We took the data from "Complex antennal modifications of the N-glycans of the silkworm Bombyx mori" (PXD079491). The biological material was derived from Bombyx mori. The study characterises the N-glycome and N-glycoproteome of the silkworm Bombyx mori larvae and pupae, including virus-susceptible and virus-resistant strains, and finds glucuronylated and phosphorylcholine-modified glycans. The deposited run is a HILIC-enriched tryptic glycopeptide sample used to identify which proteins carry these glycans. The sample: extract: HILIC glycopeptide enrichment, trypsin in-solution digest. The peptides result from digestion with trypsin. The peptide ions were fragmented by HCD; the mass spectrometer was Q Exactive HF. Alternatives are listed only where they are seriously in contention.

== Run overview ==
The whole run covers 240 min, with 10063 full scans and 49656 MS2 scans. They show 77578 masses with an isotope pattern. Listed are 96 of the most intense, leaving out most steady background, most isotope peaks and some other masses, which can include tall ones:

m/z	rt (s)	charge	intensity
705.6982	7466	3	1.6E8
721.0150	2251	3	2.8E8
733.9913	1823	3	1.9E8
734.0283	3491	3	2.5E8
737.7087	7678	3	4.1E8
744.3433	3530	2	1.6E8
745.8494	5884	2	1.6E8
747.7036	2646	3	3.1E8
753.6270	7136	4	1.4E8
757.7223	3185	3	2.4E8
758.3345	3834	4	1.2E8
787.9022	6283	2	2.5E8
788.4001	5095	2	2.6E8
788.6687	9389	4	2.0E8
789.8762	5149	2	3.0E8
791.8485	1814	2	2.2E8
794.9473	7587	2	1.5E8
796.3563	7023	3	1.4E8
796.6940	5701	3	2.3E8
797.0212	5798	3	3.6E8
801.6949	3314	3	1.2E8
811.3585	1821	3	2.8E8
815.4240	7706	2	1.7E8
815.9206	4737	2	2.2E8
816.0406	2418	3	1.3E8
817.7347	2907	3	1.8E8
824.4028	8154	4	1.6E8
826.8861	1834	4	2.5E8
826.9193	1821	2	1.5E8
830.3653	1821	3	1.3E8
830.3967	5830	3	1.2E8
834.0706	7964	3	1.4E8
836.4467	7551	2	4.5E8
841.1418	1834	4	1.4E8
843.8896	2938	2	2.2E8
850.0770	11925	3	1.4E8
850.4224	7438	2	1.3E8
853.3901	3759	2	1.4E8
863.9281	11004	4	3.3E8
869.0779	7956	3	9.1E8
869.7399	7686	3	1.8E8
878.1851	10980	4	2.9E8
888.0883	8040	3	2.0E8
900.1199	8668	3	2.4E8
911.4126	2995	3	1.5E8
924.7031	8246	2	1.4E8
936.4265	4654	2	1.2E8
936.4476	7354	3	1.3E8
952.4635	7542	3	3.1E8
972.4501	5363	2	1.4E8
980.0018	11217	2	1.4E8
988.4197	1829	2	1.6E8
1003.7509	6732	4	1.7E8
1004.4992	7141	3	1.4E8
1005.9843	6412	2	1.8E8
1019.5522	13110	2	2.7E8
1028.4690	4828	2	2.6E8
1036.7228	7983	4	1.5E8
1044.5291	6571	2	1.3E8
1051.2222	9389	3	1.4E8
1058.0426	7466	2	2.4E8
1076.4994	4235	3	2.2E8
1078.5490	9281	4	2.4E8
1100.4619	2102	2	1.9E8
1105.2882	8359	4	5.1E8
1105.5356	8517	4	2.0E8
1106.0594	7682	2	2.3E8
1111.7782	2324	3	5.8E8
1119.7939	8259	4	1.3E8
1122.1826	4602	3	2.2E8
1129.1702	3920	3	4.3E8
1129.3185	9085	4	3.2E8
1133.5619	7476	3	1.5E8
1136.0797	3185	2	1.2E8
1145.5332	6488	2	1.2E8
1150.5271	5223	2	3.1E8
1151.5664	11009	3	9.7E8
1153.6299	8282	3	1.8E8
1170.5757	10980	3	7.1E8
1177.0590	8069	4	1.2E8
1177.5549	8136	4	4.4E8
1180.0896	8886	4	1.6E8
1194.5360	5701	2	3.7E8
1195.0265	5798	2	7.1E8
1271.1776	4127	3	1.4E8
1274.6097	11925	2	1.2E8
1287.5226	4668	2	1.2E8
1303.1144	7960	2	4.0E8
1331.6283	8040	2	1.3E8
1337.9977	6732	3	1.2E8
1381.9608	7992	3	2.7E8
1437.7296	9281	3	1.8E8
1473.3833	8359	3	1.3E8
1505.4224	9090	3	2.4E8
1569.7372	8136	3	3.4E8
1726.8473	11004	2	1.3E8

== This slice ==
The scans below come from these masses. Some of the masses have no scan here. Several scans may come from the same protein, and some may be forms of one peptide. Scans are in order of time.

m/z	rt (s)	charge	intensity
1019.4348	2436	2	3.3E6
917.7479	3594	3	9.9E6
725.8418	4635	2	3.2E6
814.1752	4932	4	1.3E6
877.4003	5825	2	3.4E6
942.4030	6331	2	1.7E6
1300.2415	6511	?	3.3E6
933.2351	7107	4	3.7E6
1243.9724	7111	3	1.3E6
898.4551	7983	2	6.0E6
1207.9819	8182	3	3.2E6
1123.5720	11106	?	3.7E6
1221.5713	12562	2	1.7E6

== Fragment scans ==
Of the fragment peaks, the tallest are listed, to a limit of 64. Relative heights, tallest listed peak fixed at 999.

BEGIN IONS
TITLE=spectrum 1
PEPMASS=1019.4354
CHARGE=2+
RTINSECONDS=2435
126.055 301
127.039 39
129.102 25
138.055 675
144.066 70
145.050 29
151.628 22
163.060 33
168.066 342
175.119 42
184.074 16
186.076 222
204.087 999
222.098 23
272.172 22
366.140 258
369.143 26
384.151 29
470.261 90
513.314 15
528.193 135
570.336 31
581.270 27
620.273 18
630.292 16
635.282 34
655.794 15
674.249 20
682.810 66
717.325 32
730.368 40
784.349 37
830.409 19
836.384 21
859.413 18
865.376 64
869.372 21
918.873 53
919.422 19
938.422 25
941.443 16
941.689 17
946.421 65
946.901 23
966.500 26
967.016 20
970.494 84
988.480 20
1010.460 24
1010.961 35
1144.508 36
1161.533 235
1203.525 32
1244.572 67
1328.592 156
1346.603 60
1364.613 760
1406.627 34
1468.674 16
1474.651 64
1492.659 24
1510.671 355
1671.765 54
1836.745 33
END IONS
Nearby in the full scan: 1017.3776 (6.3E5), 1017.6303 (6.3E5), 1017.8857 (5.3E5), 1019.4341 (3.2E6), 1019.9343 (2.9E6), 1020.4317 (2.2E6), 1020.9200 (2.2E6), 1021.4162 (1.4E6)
Likeliest peptide: N(+876.32)TSEC(+57.02)GPLQR
How sure: good, 90%
From: EGF-like domain-containing protein (A0A8R2R6G7)
Peaks accounted for:
138.055  oxonium HexNAc fragment
144.066  oxonium HexNAc fragment
168.066  oxonium HexNAc-2H2O
175.119  y(1)+
186.076  oxonium HexNAc-H2O
204.087  oxonium HexNAc
366.140  oxonium HexHexNAc
513.314  y(4)+
528.193  oxonium Hex2HexNAc
570.336  y(5)+
581.270  Y0++
682.810  Y1++
730.368  y(6)+
784.349  Y2++
859.413  y(7)+
865.376  Y3++
1161.533  Y0+
1364.613  Y1+
1510.671  Y1+Fuc+

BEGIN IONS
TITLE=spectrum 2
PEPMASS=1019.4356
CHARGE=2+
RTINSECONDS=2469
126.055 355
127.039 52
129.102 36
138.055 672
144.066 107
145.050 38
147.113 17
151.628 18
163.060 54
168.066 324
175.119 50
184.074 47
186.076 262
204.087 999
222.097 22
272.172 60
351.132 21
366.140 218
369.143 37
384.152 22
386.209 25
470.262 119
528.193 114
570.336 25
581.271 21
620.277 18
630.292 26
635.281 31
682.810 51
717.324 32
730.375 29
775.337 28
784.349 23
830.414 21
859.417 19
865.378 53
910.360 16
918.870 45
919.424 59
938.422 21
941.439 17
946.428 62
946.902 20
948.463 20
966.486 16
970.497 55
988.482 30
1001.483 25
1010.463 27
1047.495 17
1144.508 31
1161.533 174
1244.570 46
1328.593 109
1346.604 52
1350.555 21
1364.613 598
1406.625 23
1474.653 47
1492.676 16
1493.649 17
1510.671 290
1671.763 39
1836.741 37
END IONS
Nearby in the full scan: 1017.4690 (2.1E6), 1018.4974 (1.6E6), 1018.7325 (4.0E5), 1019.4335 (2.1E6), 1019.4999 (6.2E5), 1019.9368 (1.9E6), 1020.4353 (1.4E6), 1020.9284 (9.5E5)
Likeliest peptide: N(+876.32)TSEC(+57.02)GPLQR
How sure: good, 90%
From: EGF-like domain-containing protein (A0A8R2R6G7)
Peaks accounted for:
138.055  oxonium HexNAc fragment
144.066  oxonium HexNAc fragment
168.066  oxonium HexNAc-2H2O
175.119  y(1)+
186.076  oxonium HexNAc-H2O
204.087  oxonium HexNAc
366.140  oxonium HexHexNAc
528.193  oxonium Hex2HexNAc
570.336  y(5)+
581.271  Y0++
682.810  Y1++
730.375  y(6)+
784.349  Y2++
859.417  y(7)+
865.378  Y3++
946.428  y(8)+
1047.495  y(9)+
1161.533  Y0+
1364.613  Y1+
1510.671  Y1+Fuc+

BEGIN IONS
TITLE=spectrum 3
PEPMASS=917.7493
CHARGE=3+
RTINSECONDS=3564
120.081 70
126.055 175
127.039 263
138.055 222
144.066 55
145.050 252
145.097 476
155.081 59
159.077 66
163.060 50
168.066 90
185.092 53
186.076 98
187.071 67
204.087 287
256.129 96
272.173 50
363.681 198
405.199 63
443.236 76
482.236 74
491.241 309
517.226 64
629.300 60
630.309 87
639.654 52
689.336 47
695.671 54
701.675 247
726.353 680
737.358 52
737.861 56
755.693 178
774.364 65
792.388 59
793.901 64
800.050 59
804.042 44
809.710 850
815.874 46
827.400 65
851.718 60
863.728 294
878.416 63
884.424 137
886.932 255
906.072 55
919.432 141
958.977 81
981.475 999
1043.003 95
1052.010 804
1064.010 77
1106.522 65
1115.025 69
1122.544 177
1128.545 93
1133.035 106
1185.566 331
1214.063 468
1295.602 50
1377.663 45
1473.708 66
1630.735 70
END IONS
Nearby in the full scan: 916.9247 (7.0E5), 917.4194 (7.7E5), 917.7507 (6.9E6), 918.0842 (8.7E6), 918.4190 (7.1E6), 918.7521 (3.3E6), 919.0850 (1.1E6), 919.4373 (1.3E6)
Likeliest peptide: no confident match

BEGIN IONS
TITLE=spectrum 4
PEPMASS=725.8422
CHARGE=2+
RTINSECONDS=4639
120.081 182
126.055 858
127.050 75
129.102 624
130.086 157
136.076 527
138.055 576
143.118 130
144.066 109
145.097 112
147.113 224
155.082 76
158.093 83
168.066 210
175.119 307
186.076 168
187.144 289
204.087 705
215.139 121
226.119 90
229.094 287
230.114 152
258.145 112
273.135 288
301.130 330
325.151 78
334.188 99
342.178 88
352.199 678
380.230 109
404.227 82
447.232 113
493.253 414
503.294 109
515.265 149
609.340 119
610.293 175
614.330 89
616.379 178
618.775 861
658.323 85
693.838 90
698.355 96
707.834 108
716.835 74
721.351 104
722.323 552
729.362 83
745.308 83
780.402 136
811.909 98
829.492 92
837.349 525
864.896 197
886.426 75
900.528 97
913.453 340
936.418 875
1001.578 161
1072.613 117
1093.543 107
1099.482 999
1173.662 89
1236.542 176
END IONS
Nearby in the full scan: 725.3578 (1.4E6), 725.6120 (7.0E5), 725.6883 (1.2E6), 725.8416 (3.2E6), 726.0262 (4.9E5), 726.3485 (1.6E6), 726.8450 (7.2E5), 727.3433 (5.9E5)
Likeliest peptide: TIHYVDGGDFGNR
How sure: firm, 99%
From: Large ribosomal subunit protein uL30 (RpL7, Q5UAT4)
Peaks accounted for:
120.081  Imm-F
136.076  Imm-Y
158.093  y(1)-NH3+
175.119  y(1)+
187.144  a(2)+
215.139  b(2)+
273.135  HY-CO internal
301.130  HY internal
334.188  b(3)-H2O+
352.199  b(3)+
493.253  y(4)+
515.265  b(4)+
614.330  b(5)+
618.775  y(11)++
716.835  prec-H2O++
722.323  y(7)+
729.362  b(6)+
837.349  y(8)+
936.418  y(9)+
1099.482  y(10)+
1236.542  y(11)+

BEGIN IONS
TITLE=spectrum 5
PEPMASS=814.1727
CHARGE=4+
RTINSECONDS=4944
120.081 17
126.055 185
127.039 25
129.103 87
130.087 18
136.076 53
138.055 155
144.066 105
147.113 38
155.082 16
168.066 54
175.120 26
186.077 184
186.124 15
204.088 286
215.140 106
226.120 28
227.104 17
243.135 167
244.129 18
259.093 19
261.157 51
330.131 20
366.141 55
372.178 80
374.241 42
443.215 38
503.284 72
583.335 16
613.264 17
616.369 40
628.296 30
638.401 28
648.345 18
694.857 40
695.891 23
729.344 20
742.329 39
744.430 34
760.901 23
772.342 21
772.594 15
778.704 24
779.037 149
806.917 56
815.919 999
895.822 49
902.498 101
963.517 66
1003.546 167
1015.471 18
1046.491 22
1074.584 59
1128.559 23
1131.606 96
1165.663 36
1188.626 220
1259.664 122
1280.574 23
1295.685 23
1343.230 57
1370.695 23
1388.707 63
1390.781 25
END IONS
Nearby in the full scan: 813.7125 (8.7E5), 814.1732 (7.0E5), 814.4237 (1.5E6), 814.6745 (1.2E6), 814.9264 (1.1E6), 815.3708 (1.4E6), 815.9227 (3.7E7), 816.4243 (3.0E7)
Likeliest peptide: no reliable match

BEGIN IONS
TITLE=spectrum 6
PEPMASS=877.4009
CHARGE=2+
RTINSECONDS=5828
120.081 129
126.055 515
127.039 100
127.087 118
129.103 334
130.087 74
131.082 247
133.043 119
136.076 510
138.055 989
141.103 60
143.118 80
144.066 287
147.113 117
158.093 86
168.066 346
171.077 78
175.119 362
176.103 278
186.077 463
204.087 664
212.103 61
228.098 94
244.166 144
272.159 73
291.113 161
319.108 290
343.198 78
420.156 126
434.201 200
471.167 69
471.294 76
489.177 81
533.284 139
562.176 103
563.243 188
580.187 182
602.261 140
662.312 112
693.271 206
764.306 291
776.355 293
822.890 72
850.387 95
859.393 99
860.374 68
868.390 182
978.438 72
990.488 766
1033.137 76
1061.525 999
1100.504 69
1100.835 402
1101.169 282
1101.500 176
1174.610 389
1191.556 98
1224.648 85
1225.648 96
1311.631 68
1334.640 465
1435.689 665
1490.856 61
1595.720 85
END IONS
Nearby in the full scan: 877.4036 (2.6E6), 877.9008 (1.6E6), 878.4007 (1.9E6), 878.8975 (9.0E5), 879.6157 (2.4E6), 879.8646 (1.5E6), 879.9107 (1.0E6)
Likeliest peptide: (+57.02)-TC(+57.02)TC(+57.02)LALTNVESGDR
How sure: good, 85%
From: 60S ribosomal protein L7a (RpL7A, Q5UAT3)
Peaks accounted for:
131.082  a(1)+
133.043  Imm-C(cam)
158.093  y(1)-NH3+
175.119  y(1)+
291.113  a(2)+
319.108  b(2)+
420.156  b(3)+
434.201  y(4)+
562.176  b(4)-H2O+
563.243  y(5)+
580.187  b(4)+
662.312  y(6)+
693.271  b(5)+
764.306  b(6)+
776.355  y(7)+
860.374  y(8)-NH3+
868.390  prec-H2O++
978.438  b(8)+
990.488  y(9)+
1061.525  y(10)+
1174.610  y(11)+
1191.556  b(10)+
1334.640  y(12)+
1435.689  y(13)+
1595.720  y(14)+

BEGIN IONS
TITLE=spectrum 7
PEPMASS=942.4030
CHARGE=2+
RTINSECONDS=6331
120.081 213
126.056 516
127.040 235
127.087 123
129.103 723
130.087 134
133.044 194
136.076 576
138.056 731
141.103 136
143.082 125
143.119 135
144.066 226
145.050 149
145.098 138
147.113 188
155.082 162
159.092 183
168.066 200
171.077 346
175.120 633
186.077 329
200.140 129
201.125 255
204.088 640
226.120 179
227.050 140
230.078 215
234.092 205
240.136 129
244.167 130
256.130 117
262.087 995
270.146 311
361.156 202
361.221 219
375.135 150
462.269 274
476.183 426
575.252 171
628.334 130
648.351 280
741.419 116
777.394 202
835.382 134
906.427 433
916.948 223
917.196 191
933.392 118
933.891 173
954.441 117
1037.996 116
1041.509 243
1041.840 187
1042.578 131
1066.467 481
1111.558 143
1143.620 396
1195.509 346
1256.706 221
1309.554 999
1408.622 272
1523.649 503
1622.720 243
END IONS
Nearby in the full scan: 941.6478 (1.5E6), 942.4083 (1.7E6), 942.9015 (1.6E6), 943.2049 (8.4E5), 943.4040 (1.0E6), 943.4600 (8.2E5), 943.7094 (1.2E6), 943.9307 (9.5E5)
Likeliest peptide: TC(+57.02)VDVNEC(+57.02)EEWTSVR
How sure: firm, 99%
From: EGF-like domain-containing protein (A0A8R2R6G7)
Peaks accounted for:
133.044  Imm-C(cam)
159.092  Imm-W
175.120  y(1)+
234.092  a(2)+
262.087  b(2)+
361.156  b(3)+
361.221  y(3)+
375.135  C(+57.02)VD internal
462.269  y(4)+
476.183  b(4)+
575.252  b(5)+
648.351  y(5)+
777.394  y(6)+
906.427  y(7)+
933.392  prec-H2O++
933.891  prec-NH3++
1066.467  y(8)+
1195.509  y(9)+
1309.554  y(10)+
1408.622  y(11)+
1523.649  y(12)+
1622.720  y(13)+

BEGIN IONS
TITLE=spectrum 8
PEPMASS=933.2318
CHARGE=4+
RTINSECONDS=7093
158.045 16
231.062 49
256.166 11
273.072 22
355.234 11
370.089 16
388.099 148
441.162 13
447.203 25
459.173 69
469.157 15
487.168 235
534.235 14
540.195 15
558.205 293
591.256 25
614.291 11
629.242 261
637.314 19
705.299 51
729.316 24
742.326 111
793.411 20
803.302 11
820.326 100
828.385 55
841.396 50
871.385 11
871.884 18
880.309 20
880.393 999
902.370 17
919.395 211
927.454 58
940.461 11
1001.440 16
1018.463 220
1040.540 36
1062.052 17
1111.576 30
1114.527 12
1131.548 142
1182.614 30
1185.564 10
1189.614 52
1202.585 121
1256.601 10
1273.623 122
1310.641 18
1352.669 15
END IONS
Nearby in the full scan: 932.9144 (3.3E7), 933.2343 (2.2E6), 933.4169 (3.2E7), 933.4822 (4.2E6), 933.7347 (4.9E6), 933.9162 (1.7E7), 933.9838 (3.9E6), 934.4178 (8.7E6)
Likeliest peptide: AENEKPTADPSLVPASPISPIAPHPPPPSYSPSEPR
How sure: tentative, 60%
From: EGF-like domain-containing protein (A0A8R2R6G7), if the peptide is right
Peaks accounted for:
793.411  y(23)+++
1062.052  y(20)++
1189.614  y(23)++
1310.641  y(12)+
1352.669  b(13)+

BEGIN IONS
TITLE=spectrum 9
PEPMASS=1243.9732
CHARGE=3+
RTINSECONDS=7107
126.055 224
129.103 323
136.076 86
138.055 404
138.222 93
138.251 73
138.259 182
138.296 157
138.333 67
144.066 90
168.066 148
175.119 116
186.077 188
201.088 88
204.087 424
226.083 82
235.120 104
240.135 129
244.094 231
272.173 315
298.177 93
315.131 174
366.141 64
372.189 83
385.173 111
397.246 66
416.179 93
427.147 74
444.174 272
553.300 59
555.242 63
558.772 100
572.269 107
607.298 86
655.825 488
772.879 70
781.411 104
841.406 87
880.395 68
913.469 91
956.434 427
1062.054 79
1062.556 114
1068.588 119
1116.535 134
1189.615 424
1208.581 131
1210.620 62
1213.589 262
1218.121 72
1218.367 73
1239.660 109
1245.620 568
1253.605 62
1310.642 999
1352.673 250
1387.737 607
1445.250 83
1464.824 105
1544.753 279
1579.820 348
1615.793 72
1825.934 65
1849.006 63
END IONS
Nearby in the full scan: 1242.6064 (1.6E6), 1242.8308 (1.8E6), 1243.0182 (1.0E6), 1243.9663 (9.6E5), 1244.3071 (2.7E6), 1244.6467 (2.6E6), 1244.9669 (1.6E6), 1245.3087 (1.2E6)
Likeliest peptide: AENEKPTADPSLVPASPISPIAPHPPPPSYSPSEPR
How sure: good, 90%
From: EGF-like domain-containing protein (A0A8R2R6G7)
Peaks accounted for:
136.076  Imm-Y
175.119  y(1)+
201.088  b(2)+
226.083  EN-H2O internal
235.120  PH internal
244.094  EN internal
272.173  y(2)+
298.177  PSL internal
315.131  b(3)+
372.189  NEK internal
385.173  PTAD internal
397.246  PSLV internal
416.179  a(4)+
427.147  b(4)-NH3+
444.174  b(4)+
553.300  PASPIS internal
555.242  b(5)-NH3+
558.772  y(10)++
572.269  b(5)+
607.298  y(11)++
655.825  y(12)++
772.879  y(14)++
841.406  b(8)+
913.469  y(17)++
956.434  b(9)+
1062.054  y(20)++
1062.556  y(20)++ M+1
1116.535  y(10)+
1189.615  y(23)++
1210.620  b(24)++
1213.589  y(11)+
1253.605  b(12)+
1310.642  y(12)+
1352.673  b(13)+
1387.737  y(27)++
1445.250  y(28)++
1544.753  y(14)+
1579.820  y(31)++
1615.793  y(15)+
1825.934  y(17)+

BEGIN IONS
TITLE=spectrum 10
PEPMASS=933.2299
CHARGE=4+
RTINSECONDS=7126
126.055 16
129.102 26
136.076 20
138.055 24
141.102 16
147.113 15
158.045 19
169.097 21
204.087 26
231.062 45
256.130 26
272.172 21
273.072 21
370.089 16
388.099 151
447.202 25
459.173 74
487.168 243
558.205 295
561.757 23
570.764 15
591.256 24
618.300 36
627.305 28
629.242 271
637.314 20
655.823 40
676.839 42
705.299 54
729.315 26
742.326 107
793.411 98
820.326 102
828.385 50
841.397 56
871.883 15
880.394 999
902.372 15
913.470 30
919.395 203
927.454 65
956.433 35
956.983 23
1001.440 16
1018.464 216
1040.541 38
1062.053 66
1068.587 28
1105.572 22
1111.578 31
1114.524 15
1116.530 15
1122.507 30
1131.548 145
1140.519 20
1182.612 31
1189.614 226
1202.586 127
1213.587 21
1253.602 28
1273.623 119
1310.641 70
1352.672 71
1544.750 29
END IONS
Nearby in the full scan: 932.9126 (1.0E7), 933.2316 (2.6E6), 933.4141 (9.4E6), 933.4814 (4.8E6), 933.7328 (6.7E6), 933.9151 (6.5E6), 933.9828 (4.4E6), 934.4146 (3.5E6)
The same neutral mass as scan 9, in a different charge state and at about the same time. Recurring here: scan 9's y(10)+, y(11)+, y(12)+, y(12)++, y(14)+, y(17)++, y(20)++ and y(23)++.
Likeliest peptide: AENEKPTADPSLVPASPISPIAPHPPPPSYSPSEPR
How sure: good, 90%
From: EGF-like domain-containing protein (A0A8R2R6G7)
Peaks accounted for:
136.076  Imm-Y
256.130  PAS internal
272.172  y(2)+
561.757  b(11)-H2O++
570.764  b(11)++
618.300  b(12)-H2O++
627.305  b(12)++
655.823  y(12)++
676.839  b(13)++
793.411  y(23)+++
913.470  y(17)++
956.433  b(9)+
956.983  y(18)++
1062.053  y(20)++
1105.572  y(21)++
1116.530  y(10)+
1122.507  b(11)-H2O+
1140.519  b(11)+
1189.614  y(23)++
1213.587  y(11)+
1253.602  b(12)+
1310.641  y(12)+
1352.672  b(13)+
1544.750  y(14)+

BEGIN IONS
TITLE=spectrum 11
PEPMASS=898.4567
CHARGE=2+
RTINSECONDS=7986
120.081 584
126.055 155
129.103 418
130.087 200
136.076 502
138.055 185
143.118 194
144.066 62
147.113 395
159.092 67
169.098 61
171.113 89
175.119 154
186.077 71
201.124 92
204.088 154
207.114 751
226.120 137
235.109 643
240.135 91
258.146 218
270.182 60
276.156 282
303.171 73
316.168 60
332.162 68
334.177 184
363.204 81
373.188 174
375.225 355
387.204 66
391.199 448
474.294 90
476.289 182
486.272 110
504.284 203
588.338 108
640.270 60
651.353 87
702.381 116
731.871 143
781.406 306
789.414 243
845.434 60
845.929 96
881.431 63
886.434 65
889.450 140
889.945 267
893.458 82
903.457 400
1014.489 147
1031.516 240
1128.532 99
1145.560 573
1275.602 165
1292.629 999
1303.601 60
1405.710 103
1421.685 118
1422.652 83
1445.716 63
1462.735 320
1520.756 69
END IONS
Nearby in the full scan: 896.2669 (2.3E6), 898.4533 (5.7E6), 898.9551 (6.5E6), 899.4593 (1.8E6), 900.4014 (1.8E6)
Likeliest peptide: SFVGIFNQNSNNVVEK
How sure: firm, 99%
From: Cytochrome P450 (CYP4G23, L0N4H7)
Peaks accounted for:
120.081  Imm-F
129.103  y(1)-H2O+
130.087  y(1)-NH3+
143.118  GI-CO internal
147.113  y(1)+
171.113  GI internal
207.114  a(2)+
235.109  b(2)+
258.146  y(2)-H2O+
270.182  VGI internal
276.156  y(2)+
316.168  b(3)-H2O+
334.177  b(3)+
363.204  a(4)+
373.188  b(4)-H2O+
375.225  y(3)+
391.199  b(4)+
474.294  y(4)+
476.289  a(5)+
486.272  b(5)-H2O+
504.284  b(5)+
588.338  y(5)+
651.353  b(6)+
702.381  y(6)+
731.871  y(13)++
781.406  y(14)++
789.414  y(7)+
845.929  y(15)-H2O++
886.434  y(8)-NH3+
889.450  prec-H2O++
889.945  prec-NH3++
893.458  b(8)+
903.457  y(8)+
1014.489  y(9)-NH3+
1031.516  y(9)+
1128.532  y(10)-NH3+
1145.560  y(10)+
1275.602  y(11)-NH3+
1292.629  y(11)+
1405.710  y(12)+
1421.685  b(13)+
1445.716  y(13)-NH3+
1462.735  y(13)+
1520.756  b(14)+

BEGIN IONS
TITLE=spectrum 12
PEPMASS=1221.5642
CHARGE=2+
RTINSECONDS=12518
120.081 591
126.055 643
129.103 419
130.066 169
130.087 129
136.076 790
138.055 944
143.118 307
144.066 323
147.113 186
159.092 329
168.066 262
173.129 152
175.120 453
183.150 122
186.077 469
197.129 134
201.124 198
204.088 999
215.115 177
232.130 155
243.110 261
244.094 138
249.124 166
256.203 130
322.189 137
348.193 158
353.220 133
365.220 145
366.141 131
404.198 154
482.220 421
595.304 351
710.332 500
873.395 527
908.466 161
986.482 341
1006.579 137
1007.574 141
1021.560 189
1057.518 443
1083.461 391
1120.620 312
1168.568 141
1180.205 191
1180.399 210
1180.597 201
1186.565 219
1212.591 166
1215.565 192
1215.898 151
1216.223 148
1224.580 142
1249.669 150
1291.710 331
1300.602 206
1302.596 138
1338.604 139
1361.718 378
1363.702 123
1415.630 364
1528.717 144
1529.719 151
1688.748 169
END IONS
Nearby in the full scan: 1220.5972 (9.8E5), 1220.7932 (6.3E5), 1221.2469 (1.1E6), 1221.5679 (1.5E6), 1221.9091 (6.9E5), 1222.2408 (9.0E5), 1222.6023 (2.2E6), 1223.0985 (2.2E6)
Likeliest peptide: none found

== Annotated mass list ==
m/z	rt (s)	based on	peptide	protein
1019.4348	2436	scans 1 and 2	N(+876.32)TSEC(+57.02)GPLQR	EGF-like domain-containing protein (A0A8R2R6G7)
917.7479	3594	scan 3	unknown	-
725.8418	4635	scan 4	TIHYVDGGDFGNR	RpL7
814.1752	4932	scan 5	unknown	-
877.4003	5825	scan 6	(+57.02)-TC(+57.02)TC(+57.02)LALTNVESGDR	RpL7A
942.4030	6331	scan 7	TC(+57.02)VDVNEC(+57.02)EEWTSVR	EGF-like domain-containing protein (A0A8R2R6G7)
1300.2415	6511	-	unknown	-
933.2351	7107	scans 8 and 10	AENEKPTADPSLVPASPISPIAPHPPPPSYSPSEPR	EGF-like domain-containing protein (A0A8R2R6G7)
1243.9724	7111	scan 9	AENEKPTADPSLVPASPISPIAPHPPPPSYSPSEPR	EGF-like domain-containing protein (A0A8R2R6G7)
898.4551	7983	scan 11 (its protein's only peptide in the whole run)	SFVGIFNQNSNNVVEK	CYP4G23 (rests on one peptide)
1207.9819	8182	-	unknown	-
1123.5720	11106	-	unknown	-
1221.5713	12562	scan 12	unknown	-

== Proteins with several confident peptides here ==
- Scans 1, 2, 7, 9 and 10: 3 peptides of EGF-like domain-containing protein (A0A8R2R6G7). These scans cover residues 920-955, 1015-1024 and 1131-1145 of its 1359 residues. Scan 8 may belong here too.